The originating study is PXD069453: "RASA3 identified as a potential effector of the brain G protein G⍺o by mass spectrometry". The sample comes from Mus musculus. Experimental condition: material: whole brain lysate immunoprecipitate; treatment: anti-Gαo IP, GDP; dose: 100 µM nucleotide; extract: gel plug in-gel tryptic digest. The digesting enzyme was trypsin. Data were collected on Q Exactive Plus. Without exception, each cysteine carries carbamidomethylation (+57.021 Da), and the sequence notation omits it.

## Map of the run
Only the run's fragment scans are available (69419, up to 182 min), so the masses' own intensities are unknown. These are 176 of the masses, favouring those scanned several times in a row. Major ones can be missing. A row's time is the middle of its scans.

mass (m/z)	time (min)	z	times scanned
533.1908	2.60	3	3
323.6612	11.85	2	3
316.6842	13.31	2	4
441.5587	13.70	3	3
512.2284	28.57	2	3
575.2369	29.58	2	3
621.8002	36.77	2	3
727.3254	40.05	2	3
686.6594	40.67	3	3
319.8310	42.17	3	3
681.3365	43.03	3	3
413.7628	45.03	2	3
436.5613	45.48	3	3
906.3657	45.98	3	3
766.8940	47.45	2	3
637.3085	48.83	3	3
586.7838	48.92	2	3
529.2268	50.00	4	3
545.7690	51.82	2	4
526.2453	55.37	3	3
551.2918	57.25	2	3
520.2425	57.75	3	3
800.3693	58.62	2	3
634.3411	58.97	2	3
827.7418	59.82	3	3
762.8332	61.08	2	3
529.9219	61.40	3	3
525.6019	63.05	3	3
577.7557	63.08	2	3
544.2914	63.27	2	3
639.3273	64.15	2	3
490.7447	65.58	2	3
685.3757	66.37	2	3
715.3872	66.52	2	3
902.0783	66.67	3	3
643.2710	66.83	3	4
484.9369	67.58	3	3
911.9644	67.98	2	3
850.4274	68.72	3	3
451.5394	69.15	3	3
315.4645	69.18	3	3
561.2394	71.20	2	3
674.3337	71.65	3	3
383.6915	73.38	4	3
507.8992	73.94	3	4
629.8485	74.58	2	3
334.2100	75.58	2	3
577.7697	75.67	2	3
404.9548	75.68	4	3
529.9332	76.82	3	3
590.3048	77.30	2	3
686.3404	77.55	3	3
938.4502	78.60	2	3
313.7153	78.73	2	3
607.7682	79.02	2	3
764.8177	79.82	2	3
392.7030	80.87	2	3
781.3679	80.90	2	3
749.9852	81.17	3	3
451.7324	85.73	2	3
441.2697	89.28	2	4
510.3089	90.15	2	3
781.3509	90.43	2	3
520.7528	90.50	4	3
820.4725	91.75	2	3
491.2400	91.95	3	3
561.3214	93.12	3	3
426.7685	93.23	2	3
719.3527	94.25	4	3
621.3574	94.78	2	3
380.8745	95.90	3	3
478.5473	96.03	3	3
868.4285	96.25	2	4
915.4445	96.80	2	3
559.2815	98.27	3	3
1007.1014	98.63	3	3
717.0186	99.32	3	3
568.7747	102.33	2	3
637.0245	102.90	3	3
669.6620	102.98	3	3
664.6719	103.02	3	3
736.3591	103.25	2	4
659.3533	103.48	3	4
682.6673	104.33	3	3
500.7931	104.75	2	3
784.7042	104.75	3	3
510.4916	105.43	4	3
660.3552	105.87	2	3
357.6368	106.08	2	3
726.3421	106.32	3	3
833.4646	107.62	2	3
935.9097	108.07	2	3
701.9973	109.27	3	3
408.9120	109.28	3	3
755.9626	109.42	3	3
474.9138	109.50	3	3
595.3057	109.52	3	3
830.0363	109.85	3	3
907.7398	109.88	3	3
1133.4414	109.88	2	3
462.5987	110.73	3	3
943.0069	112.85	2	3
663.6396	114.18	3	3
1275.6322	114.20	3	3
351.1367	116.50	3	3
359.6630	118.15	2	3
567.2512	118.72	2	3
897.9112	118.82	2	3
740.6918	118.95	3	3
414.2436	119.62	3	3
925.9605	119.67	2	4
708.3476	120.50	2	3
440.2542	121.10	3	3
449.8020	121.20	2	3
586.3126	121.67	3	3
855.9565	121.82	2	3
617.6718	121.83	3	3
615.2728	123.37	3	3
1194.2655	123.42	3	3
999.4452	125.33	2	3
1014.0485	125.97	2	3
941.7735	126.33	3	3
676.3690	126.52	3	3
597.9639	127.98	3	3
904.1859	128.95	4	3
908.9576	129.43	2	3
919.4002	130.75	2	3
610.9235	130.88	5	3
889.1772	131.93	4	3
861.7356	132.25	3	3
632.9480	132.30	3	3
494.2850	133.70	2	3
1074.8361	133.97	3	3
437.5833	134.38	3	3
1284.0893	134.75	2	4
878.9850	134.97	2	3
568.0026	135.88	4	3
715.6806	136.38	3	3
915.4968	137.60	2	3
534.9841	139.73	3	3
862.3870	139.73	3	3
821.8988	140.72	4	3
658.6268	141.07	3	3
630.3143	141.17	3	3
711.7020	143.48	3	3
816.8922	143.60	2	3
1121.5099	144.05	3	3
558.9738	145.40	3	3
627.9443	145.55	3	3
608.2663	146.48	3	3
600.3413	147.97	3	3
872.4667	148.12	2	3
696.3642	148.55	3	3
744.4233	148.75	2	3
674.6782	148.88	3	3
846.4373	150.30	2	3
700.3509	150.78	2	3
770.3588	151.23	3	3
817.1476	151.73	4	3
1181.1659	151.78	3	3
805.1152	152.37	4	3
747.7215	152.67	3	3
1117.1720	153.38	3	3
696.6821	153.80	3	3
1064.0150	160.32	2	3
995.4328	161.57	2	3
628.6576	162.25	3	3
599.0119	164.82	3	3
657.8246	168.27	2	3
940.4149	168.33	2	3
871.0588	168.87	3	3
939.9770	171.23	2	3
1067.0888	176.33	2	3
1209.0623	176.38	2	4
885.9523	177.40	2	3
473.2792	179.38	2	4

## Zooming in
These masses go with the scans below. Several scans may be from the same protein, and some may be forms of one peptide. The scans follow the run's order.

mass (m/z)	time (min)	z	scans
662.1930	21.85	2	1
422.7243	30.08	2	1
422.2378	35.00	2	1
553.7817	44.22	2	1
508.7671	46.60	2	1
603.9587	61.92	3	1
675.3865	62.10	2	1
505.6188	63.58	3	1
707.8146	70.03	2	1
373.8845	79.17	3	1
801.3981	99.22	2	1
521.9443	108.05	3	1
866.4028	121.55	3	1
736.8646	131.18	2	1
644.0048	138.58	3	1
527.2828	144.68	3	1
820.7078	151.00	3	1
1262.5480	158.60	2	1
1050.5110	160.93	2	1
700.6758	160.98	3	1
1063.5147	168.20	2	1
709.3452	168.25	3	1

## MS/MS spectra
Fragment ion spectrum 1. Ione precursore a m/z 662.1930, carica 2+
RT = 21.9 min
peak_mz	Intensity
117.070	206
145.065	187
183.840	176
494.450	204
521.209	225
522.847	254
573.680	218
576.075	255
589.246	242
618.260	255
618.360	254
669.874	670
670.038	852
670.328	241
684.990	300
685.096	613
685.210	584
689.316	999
Fragment matches: no ion series assigned
Likeliest peptide: no peptide assigned

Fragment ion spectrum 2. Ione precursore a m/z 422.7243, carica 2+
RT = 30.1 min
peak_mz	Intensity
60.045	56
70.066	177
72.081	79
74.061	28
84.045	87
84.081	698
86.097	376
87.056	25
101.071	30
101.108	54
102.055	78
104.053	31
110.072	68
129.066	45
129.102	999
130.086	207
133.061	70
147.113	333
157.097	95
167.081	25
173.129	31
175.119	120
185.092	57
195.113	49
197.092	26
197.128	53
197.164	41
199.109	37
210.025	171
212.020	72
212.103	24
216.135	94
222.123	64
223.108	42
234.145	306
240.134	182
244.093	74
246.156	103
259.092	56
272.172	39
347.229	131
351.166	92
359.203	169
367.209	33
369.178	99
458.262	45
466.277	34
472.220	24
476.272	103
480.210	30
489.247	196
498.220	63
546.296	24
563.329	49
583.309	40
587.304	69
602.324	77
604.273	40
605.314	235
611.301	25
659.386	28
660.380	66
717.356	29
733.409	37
Fragment matches:
ion	m/z
y1	147.113
y2	234.145
y3	347.229
y4	476.272
y5	605.314
y6	733.409
y6 2+	367.209
b2	240.134
b3	369.178
b4	498.220
b5	611.301
y1-H2O	129.102
y1-NH3	130.086
y2-H2O	216.135
y4-H2O	458.262
y5-H2O	587.304
b2-H2O	222.123
b2-NH3	223.108
b3-H2O	351.166
b4-H2O	480.210
a1	84.045
a5	583.309
imm S	60.045
imm K-NH3	84.081
imm L/I	86.097
imm Q	101.071
imm K	101.108
imm E	102.055
Likeliest peptide: (-17.03)-QKEELSK - very strong, 99%

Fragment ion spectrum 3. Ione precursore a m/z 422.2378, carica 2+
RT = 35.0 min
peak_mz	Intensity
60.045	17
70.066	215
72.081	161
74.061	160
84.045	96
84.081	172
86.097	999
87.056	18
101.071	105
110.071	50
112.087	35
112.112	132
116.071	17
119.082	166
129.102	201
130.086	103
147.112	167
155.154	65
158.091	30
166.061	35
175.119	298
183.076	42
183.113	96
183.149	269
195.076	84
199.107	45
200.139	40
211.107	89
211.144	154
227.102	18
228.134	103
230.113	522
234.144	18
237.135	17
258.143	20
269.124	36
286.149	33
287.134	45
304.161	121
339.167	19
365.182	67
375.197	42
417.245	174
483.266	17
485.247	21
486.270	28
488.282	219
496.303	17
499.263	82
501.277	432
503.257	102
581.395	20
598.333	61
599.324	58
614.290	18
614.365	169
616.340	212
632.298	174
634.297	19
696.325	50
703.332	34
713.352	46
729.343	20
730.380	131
Fragment matches:
ion	m/z
y1	175.119
y2	304.161
y3	417.245
y4	488.282
y5	616.340
y6	730.380
b2	228.134
y1-NH3	158.091
y2-H2O	286.149
y2-NH3	287.134
y5-H2O	598.333
y6-NH3	713.352
b2-NH3	211.107
b3-NH3	339.167
a2	200.139
imm E-H2O	84.045
imm L/I	86.097
imm N	87.056
imm Q	101.071
imm R-NH3	112.087
Likeliest peptide: LNQAIER - very strong, 99%

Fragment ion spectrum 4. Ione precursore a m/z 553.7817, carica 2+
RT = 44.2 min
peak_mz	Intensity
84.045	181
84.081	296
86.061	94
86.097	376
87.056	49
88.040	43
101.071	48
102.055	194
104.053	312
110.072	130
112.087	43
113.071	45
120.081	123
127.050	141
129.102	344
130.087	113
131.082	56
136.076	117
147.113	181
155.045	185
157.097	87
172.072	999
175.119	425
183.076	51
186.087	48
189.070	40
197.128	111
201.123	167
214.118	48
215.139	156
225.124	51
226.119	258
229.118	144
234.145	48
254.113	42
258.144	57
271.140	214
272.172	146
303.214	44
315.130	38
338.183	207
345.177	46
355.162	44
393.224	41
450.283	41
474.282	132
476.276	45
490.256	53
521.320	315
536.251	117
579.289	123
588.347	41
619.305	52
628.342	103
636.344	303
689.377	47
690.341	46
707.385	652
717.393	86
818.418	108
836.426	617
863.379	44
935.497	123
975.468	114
Fragment matches:
ion	m/z
y1	147.113
y2	303.214
y3	450.283
y4	521.320
y5	636.344
y6	707.385
y7	836.426
y8	935.497
b2	172.072
b3	271.140
y1-H2O	129.102
y1-NH3	130.087
y6-H2O	689.377
y7-H2O	818.418
b2-NH3	155.045
b3-NH3	254.113
int(VE-CO)	201.123
int(NV)	214.118
int(VE)	229.118
imm E-H2O	84.045
imm K-NH3	84.081
imm N	87.056
imm D	88.040
imm E	102.055
imm R-NH3	112.087
imm F	120.081
Likeliest peptide: GNVEADAFRK - very strong, 99%

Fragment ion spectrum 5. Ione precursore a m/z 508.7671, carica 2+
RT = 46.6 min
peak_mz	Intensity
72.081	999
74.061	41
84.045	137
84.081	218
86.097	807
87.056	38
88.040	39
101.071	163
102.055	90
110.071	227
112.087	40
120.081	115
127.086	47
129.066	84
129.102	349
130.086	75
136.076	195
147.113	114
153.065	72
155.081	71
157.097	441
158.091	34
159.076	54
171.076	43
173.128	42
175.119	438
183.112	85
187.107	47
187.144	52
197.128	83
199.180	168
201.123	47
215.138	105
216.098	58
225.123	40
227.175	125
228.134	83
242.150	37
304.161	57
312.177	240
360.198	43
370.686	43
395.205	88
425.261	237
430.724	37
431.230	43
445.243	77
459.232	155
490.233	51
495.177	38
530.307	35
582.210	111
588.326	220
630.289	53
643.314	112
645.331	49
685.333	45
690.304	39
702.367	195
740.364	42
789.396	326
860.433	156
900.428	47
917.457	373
Fragment matches:
ion	m/z
y1	175.119
y2	312.177
y3	425.261
y4	588.326
y5	702.367
y6	789.396
y6 2+	395.205
y7	860.433
y7 2+	430.724
y8	917.457
y8 2+	459.232
b2	157.097
b3	228.134
y1-NH3	158.091
y8-NH3	900.428
a2	129.102
int(GA-CO)	101.071
int(GA)	129.066
int(AS)	159.076
int(GAS)	216.098
imm V	72.081
imm L/I	86.097
imm N	87.056
imm H	110.071
imm R-NH3	112.087
imm Y	136.076
Likeliest peptide: VGASNYLHR - very strong, 99%

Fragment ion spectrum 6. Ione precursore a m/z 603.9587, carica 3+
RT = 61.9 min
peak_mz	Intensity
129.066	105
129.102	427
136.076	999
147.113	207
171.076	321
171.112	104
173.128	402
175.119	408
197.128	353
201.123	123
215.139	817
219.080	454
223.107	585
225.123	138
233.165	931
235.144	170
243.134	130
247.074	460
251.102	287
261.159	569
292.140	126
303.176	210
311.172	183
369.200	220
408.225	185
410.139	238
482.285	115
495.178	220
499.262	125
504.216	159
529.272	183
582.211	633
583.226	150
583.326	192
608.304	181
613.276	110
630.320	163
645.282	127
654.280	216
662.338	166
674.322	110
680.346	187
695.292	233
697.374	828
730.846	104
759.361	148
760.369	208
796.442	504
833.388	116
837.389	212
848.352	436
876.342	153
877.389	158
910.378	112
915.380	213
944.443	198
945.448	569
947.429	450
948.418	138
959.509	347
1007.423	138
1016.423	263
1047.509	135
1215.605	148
Fragment matches:
ion	m/z
y1	175.119
y3	303.176
y8	877.389
y10	1047.509
y12	1215.605
y12 2+	608.304
y15 2+	730.846
b2	251.102
b7-H2O	674.322
a2	223.107
imm Y	136.076
Likeliest peptide: SYVSSAPAGLSKDEDAGR - strong, 90%

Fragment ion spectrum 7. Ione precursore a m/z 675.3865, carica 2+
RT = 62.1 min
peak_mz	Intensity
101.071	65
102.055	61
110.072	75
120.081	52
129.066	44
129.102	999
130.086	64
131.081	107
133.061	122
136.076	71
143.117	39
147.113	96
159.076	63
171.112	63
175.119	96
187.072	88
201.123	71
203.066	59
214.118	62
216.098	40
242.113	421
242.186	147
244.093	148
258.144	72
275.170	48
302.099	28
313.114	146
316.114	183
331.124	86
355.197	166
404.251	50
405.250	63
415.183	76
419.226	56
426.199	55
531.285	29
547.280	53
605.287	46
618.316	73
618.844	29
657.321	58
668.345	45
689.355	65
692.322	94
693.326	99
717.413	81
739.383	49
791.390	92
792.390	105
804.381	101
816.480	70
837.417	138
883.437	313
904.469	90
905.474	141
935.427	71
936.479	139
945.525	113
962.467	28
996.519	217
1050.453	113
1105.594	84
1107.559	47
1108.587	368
Fragment matches:
ion	m/z
y1	147.113
y3	404.251
y6	717.413
y7	816.480
y8	945.525
y9	1108.587
y10 2+	618.844
b2	242.186
b3	405.250
y1-H2O	129.102
y1-NH3	130.086
y2-H2O	258.144
imm E	102.055
imm Y	136.076
Likeliest peptide: LKYEVEALKEK - very strong, 99%

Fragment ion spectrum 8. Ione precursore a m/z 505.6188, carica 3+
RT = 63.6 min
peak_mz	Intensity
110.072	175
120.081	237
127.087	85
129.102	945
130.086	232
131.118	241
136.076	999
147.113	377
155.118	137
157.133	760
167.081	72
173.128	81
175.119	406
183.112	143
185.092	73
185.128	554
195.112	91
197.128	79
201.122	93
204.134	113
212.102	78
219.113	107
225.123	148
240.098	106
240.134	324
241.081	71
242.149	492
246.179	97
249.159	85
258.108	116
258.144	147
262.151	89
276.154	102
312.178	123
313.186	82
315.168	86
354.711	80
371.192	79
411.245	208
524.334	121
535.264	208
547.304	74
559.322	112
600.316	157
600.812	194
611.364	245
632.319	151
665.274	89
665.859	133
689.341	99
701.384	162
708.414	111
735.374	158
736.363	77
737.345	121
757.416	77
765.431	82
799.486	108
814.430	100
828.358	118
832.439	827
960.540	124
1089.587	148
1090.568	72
Fragment matches:
ion	m/z
y1	147.113
y2	276.154
y5	547.304
y7	735.374
y8	832.439
y9	960.540
y10	1089.587
y12 2+	665.859
y13 2+	701.384
b2	185.128
y1-H2O	129.102
y1-NH3	130.086
y2-H2O	258.144
y8-H2O	814.430
y11-H2O 2+	600.316
y11-NH3 2+	600.812
a2	157.133
int(ALQ)	313.186
int(LQE)	371.192
Likeliest peptide: LALQEKPSTGTLEK - very strong, 99%

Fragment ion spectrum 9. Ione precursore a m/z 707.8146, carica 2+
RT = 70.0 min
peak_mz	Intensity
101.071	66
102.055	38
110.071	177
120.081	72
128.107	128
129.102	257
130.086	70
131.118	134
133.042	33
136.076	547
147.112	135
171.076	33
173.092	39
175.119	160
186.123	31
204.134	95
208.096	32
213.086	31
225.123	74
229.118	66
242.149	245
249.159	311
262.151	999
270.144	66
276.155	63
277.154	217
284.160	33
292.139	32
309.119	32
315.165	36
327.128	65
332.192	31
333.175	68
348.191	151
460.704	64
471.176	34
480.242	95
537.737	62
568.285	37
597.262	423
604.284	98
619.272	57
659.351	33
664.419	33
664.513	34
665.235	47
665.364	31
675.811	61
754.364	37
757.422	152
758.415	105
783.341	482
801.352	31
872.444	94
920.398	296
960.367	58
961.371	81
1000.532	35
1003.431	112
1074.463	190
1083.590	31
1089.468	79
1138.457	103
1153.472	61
Fragment matches:
ion	m/z
y1	175.119
y2	262.151
y5	597.262
y6	783.341
y7	920.398
y7 2+	460.704
b2	277.154
b3	348.191
b9	1153.472
y8-CH4SO	1003.431
b5-CH4SO	568.285
b6-CH4SO	754.364
a2	249.159
precursor-CH4SO 2+	675.811
imm H	110.071
imm Y	136.076
Likeliest peptide: IYAM(+15.99)HWGYDSR - very strong, 99%

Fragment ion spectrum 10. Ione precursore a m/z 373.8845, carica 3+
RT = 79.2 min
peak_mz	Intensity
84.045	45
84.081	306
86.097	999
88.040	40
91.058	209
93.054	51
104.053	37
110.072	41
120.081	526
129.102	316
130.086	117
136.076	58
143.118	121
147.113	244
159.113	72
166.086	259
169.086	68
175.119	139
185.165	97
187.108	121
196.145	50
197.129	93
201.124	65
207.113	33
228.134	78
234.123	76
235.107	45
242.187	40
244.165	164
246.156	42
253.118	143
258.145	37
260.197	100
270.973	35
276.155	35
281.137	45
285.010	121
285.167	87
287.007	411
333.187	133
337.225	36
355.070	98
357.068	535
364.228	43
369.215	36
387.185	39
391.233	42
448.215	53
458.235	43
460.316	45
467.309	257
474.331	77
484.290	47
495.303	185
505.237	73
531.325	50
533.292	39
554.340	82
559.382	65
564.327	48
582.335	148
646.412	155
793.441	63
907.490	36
Fragment matches:
ion	m/z
y1	147.113
y2	276.155
y4	533.292
y6	793.441
y7	907.490
y1-H2O	129.102
y1-NH3	130.086
y2-H2O	258.145
y3-H2O	387.185
a2	185.165
imm E-H2O	84.045
imm K-NH3	84.081
imm L/I	86.097
imm F	120.081
Likeliest peptide: VINFLKEEK - very strong, 99%

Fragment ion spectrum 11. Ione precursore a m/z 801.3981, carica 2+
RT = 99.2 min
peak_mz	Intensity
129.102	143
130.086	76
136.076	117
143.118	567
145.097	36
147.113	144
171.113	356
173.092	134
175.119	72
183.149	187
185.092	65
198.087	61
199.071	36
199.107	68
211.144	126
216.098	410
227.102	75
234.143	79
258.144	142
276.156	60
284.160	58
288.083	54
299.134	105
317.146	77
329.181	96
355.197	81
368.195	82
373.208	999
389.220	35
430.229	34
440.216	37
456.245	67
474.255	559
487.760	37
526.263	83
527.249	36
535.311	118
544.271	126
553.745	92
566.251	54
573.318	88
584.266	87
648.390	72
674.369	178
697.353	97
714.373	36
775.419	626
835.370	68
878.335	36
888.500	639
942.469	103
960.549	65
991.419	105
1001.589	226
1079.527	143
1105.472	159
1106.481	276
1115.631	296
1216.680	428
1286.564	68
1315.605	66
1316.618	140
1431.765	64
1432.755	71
Fragment matches:
ion	m/z
y1	147.113
y11	1105.472
y13	1315.605
b2	173.092
y1-H2O	129.102
y1-NH3	130.086
y10-NH3	991.419
a2	145.097
y11 13C	1106.481
y13 13C	1316.618
Likeliest peptide: TAIPLPSSPEADMSGK via the M+1 peak - very weak, 30%

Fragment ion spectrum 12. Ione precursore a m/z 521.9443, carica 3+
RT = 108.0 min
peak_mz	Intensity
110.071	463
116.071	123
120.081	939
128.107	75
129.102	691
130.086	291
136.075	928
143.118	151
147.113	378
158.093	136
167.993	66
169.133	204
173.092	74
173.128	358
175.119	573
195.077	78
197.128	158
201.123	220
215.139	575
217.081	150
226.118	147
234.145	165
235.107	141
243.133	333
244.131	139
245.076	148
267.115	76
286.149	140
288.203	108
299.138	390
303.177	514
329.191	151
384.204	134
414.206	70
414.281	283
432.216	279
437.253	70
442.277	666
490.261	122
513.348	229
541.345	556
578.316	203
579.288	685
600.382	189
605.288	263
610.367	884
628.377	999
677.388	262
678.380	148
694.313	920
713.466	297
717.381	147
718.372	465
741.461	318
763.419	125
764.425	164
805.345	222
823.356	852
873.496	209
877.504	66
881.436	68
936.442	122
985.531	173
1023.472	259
Fragment matches:
ion	m/z
y1	175.119
y2	303.177
y3	432.216
y4	579.288
y5	694.313
y6	823.356
y7	936.442
y8	1023.472
b3	329.191
b4	442.277
b5	541.345
b6	628.377
b7	741.461
b9	985.531
y1-NH3	158.093
y2-NH3	286.149
y3-H2O	414.206
y6-H2O	805.345
b6-H2O	610.367
a4	414.281
a5	513.348
a6	600.382
a7	713.466
int(AT)	173.092
int(SL-CO)	173.128
int(TI-H2O)	197.128
int(SL)	201.123
int(TI)	215.139
int(ED-CO)	217.081
int(LE)	243.133
int(ED)	245.076
imm F	120.081
Likeliest peptide: RATIVSLEDFEQR - very strong, 99%

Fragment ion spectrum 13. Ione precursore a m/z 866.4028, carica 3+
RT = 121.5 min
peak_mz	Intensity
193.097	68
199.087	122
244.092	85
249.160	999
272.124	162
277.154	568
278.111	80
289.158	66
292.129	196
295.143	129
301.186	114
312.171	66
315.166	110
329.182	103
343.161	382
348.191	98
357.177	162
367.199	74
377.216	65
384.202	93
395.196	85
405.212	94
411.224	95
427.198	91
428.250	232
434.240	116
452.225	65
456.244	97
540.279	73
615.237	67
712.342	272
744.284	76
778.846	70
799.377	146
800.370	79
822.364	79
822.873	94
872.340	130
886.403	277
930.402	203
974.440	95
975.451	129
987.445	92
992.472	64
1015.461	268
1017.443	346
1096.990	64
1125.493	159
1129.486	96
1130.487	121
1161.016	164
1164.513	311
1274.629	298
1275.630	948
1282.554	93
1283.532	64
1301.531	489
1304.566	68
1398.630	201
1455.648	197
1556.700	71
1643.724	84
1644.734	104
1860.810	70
Fragment matches:
ion	m/z
y3	452.225
y5	712.342
y6	799.377
y7	886.403
y8	1017.443
y9	1164.513
y11	1398.630
y12	1455.648
y13	1556.700
y13 2+	778.846
y14	1643.724
y14 2+	822.364
y16 2+	930.402
y18 2+	1015.461
y19 2+	1096.990
y20 2+	1125.493
y21 2+	1161.016
b2	277.154
b3	348.191
b4	405.212
a2	249.160
a4	377.216
int(YN)	278.111
int(YAG)	292.129
y14 2+ 13C	822.873
y14 13C	1644.734
Likeliest peptide: LYAGYGLSESTGPHFMSSPYNYR - strong, 90%
Probably co-isolated: VGDAIPSVEVFEGEPGK [z=2] - b3 272.124, y3 301.186, b4 343.161, b5 456.244, y12 1274.629

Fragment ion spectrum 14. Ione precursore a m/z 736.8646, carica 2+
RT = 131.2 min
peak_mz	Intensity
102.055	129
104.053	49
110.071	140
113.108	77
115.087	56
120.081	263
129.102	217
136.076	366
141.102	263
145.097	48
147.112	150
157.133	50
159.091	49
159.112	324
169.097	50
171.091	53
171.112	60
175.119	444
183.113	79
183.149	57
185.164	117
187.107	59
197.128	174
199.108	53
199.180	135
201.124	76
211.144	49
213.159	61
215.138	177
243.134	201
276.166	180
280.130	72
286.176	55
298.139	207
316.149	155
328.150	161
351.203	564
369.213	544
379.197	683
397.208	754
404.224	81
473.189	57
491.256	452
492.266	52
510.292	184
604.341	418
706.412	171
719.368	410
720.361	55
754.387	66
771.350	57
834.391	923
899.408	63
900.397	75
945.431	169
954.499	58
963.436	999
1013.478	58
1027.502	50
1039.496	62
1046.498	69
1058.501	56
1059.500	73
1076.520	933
Fragment matches:
ion	m/z
y1	175.119
y2	276.166
y3	404.224
y4	491.256
y5	604.341
y6	719.368
y7	834.391
y8	963.436
y9	1076.520
b3	298.139
b4	397.208
b5	510.292
y8-H2O	945.431
y9-H2O	1058.501
y9-NH3	1059.500
b3-H2O	280.130
b4-H2O	379.197
a2	183.113
a4	369.213
int(VS-CO)	159.112
int(VS-H2O)	169.097
int(VL-CO)	185.164
int(VS)	187.107
int(LS)	201.124
int(VL)	213.159
int(LE-CO)	215.138
int(LE)	243.134
int(VSV)	286.176
int(DLS)	316.149
int(LEDD)	473.189
imm E	102.055
Likeliest peptide: (-17.03)-QVSVLEDDLSQTR - very strong, 99%

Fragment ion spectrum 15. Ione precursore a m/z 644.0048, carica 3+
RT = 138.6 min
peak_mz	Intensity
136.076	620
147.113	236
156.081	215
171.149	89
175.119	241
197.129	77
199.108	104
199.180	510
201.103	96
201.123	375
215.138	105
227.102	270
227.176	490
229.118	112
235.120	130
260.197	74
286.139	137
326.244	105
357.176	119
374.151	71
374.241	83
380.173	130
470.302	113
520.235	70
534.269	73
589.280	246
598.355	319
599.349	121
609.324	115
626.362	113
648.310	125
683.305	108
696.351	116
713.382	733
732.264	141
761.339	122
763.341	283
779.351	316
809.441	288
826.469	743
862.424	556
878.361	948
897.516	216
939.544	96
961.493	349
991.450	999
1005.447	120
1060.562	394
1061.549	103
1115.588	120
Fragment matches:
ion	m/z
y1	147.113
y2	260.197
y3	374.241
y4	534.269
y5	648.310
y6	763.341
y7	878.361
y8	991.450
b2	229.118
b4	470.302
b5	599.349
b6	713.382
b7	826.469
b8	939.544
b6-NH3	696.351
b7-NH3	809.441
a2	201.123
int(IL-CO)	199.180
int(IL)	227.176
int(LEN)	357.176
Likeliest peptide: DLKLENILLDDNCNIK - very strong, 99%

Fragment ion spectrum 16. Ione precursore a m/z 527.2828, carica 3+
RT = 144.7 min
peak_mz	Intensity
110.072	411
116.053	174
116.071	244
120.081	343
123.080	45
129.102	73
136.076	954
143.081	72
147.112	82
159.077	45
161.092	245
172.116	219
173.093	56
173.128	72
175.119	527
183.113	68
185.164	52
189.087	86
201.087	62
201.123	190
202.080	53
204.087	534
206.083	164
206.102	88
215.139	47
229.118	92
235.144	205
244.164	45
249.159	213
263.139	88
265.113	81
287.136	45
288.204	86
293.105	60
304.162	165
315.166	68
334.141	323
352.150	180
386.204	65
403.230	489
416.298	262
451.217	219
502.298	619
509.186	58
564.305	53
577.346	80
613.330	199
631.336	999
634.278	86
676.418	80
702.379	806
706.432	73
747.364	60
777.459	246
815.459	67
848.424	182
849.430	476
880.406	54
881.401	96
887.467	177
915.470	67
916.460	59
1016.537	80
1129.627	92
Fragment matches:
ion	m/z
y1	175.119
y2	304.162
y3	403.230
y4	502.298
y5	631.336
y6	702.379
y7	815.459
y9	1016.537
y10	1129.627
b2	189.087
b3	352.150
b4	451.217
b5	564.305
y2-NH3	287.136
y3-NH3	386.204
y5-H2O	613.330
b3-H2O	334.141
b7-H2O	747.364
a2	161.092
int(AE-CO)	173.093
int(LS-CO)	173.128
int(LS-H2O)	183.113
int(AE)	201.087
int(LS)	201.123
int(SN)	202.080
int(EV)	229.118
int(YV-CO)	235.144
int(YV)	263.139
int(LSN)	315.166
imm Y	136.076
Likeliest peptide: STYVLSNLAEVVER - very strong, 99%

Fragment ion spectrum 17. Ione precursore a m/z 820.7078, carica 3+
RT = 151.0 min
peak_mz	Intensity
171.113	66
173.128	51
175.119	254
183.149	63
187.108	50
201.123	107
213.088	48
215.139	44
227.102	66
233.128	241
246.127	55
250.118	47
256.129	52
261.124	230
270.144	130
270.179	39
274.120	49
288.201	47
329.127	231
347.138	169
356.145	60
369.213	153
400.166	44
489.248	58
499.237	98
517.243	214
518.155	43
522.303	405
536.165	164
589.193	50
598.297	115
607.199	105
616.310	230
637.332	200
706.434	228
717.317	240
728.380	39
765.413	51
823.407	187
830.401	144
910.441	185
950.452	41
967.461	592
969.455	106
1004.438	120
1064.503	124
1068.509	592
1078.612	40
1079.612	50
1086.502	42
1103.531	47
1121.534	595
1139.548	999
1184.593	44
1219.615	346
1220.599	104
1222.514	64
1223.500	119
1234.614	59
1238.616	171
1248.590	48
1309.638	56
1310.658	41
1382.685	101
Fragment matches:
ion	m/z
y1	175.119
y2	288.201
y4	522.303
y5	637.332
y6	823.407
y7	910.441
y8	967.461
y9	1068.509
y10	1139.548
y11	1238.616
b2	187.108
b3	347.138
b5	517.243
b6	616.310
b10	1004.438
b12	1222.514
y10-H2O	1121.534
y11-H2O	1220.599
b3-H2O	329.127
b5-H2O	499.237
b6-H2O	598.297
a5	489.248
int(LG)	171.113
int(VT-CO)	173.128
int(VT)	201.123
int(CL-CO)	246.127
int(LGV)	270.179
int(CL)	274.120
Likeliest peptide: VSCLGVTDDGM(+15.99)AVATGSWDSFLR - very strong, 99%

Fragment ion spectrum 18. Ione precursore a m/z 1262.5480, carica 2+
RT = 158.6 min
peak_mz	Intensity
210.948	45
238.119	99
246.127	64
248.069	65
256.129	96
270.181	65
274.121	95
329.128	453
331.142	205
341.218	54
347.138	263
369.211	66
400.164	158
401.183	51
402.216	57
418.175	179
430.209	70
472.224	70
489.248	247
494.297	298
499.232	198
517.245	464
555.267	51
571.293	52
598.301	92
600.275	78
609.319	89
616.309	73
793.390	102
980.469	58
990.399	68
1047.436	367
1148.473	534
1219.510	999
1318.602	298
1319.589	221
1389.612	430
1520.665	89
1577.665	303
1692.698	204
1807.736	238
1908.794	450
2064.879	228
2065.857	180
Relative to scan 17, the neutral mass is about 63.98 Da heavier. The peaks in common include that scan's b3, b5 and b6.
Fragment matches:
ion	m/z
y7	990.399
y8	1047.436
y9	1148.473
y10	1219.510
y11	1318.602
y12	1389.612
y13	1520.665
y14	1577.665
y15	1692.698
y16	1807.736
y17	1908.794
y19	2064.879
b3	347.138
b5	517.245
b6	616.309
b3-H2O	329.128
b5-H2O	499.232
b6-H2O	598.301
a5	489.248
int(CL-CO)	246.127
int(SC)	248.069
int(LGV)	270.181
int(CL)	274.121
int(CLG)	331.142
int(SCLG)	418.175
int(CLGV)	430.209
Likeliest peptide: VSCLGVTDDGMAVATGSWDS(+79.97)FLR - moderate, 80%; else VSCLGVTDDGMAVATGS(+79.97)WDSFLR - very weak, 10%
The site of the modification is ambiguous.

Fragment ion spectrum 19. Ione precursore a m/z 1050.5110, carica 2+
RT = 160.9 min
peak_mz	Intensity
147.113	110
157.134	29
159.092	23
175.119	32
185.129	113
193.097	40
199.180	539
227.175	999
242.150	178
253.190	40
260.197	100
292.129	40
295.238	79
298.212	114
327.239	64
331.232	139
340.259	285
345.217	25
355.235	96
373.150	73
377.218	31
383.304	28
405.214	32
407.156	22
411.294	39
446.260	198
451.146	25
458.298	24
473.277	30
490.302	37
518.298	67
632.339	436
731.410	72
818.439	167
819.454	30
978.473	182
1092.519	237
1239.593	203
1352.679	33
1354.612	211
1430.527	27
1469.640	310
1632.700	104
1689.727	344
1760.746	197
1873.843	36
Fragment matches:
ion	m/z
y1	147.113
y2	260.197
y3	331.232
y4	446.260
y5	632.339
y6	731.410
y7	818.439
y8	978.473
y9	1092.519
y10	1239.593
y11	1354.612
y12	1469.640
y13	1632.700
y14	1689.727
y15	1760.746
y16	1873.843
b2	227.175
b3	340.259
b4	411.294
a2	199.180
a4	383.304
int(LA-CO)	157.134
int(LA)	185.129
int(LAG)	242.150
int(AGY)	292.129
int(LLA)	298.212
int(LLAG)	355.235
int(WDA)	373.150
int(LAGY)	405.214
int(AGYD)	407.156
int(GYDD)	451.146
imm W	159.092
Likeliest peptide: LLLAGYDDFNCSVWDALK - very strong, 99%

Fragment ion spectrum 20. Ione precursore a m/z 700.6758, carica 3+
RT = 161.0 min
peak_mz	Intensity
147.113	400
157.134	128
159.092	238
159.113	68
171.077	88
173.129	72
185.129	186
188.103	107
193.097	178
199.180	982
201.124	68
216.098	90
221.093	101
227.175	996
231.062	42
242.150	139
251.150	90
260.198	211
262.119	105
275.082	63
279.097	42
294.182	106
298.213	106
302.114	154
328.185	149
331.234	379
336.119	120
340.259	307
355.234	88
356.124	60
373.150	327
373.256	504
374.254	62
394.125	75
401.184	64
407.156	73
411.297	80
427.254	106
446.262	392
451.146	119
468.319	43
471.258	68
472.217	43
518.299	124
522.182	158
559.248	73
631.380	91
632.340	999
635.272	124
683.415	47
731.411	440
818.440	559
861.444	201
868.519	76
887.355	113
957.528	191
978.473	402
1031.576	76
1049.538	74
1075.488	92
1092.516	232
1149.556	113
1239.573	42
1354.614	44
The same neutral mass as scan 19, at another charge and at about the same time. Recurring here: scan 19's y4, y5, y6, y7, y8, y9, y10 and y11.
Fragment matches:
ion	m/z
y1	147.113
y2	260.198
y3	331.234
y4	446.262
y5	632.340
y6	731.411
y7	818.440
y8	978.473
y9	1092.516
y10	1239.573
y11	1354.614
b2	227.175
b3	340.259
b4	411.297
b5	468.319
b6	631.380
b8	861.444
y9-NH3	1075.488
a2	199.180
int(LA-CO)	157.134
int(LA)	185.129
int(GY-CO)	193.097
int(GY)	221.093
int(DD)	231.062
int(LAG)	242.150
int(FN)	262.119
int(NC)	275.082
int(YD)	279.097
int(LLA)	298.213
int(WD)	302.114
int(GYD)	336.119
int(LLAG)	355.234
int(WDA)	373.150
int(YDD)	394.125
int(VWD)	401.184
int(AGYD)	407.156
int(GYDD)	451.146
int(VWDA)	472.217
imm W	159.092
Likeliest peptide: LLLAGYDDFNCSVWDALK - very strong, 99%

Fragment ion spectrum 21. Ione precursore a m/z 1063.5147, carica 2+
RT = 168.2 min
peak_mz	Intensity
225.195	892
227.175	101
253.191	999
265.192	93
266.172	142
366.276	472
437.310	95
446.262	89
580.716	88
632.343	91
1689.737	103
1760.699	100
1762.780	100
Fragment matches:
ion	m/z
y4	446.262
y5	632.343
y14	1689.737
b2	253.191
b3	366.276
b4	437.310
a2	225.195
int(LL)	227.175
Likeliest peptide: (+26.02)-LLLAGYDDFNCSVWDALK - weak, 40%

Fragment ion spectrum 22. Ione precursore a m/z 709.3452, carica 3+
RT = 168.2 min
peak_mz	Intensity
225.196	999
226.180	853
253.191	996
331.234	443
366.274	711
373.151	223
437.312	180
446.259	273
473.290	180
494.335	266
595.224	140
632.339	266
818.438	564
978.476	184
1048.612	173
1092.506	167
Compared with scan 19, the neutral mass is about 26.01 Da heavier. Recurring here: scan 19's y3, y4, y5, y7, y8 and y9. Shifted by that mass: that scan's b3 to 366.274, b4 to 437.312.
Fragment matches:
ion	m/z
y3	331.234
y4	446.259
y5	632.339
y7	818.438
y8	978.476
y9	1092.506
b2	253.191
b3	366.274
b4	437.312
b5	494.335
a2	225.196
int(WDA)	373.151
Likeliest peptide: (+26.02)-LLLAGYDDFNCSVWDALK - strong, 90%

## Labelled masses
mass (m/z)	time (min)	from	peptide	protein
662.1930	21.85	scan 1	unknown	-
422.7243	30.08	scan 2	(-17.03)-QKEELSK	Dmtn
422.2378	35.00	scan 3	LNQAIER	Ndel1 (or a close relative)
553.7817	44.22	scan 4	GNVEADAFRK	Fbxo22
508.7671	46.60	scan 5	VGASNYLHR	Fbxo22
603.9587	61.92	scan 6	SYVSSAPAGLSKDEDAGR	Gramd4
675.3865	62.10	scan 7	LKYEVEALKEK	Ndel1
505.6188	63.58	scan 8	LALQEKPSTGTLEK	Gpc1
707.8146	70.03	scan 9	IYAM(+15.99)HWGYDSR	Gnb4
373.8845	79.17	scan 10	VINFLKEEK	Hdac11
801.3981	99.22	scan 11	TAIPLPSSPEADMSGK via the M+1 peak (only a guess)	Nuak1, if the peptide is right
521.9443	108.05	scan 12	RATIVSLEDFEQR	Ndel1
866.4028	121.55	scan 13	LYAGYGLSESTGPHFMSSPYNYR	Acsbg1
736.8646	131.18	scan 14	(-17.03)-QVSVLEDDLSQTR	Ndel1
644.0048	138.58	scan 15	DLKLENILLDDNCNIK	Nuak1
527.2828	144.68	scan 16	STYVLSNLAEVVER	Fbxo22
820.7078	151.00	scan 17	VSCLGVTDDGM(+15.99)AVATGSWDSFLR	Gnb4
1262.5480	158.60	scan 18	VSCLGVTDDGMAVATGSWDS(+79.97)FLR (site uncertain)	Gnb4
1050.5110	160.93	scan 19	LLLAGYDDFNCSVWDALK	Gnb4
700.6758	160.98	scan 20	LLLAGYDDFNCSVWDALK	Gnb4
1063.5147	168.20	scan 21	(+26.02)-LLLAGYDDFNCSVWDALK (only a guess)	Gnb4, if the peptide is right
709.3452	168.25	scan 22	(+26.02)-LLLAGYDDFNCSVWDALK	Gnb4

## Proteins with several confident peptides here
- Scans 3, 7, 12 and 14: 4 peptides of Nuclear distribution protein nudE-like 1 (Ndel1, Q9ERR1). These scans cover residues 72-82, 93-105 and 130-149 of its 345 residues. 1 of the peptides could also come from a close relative.
- Scans 4, 5 and 16: 3 peptides of F-box only protein 22 (Fbxo22, Q78JE5). These scans cover residues 18-31, 229-237 and 337-346 of its 402 residues.
- Scans 9, 17, 18, 19, 20 and 22: 3 peptides of Guanine nucleotide-binding protein subunit beta-4 (Gnb4, P29387). These scans cover residues 58-68, 284-301 and 315-337 of its 340 residues. Scan 21 may belong here too.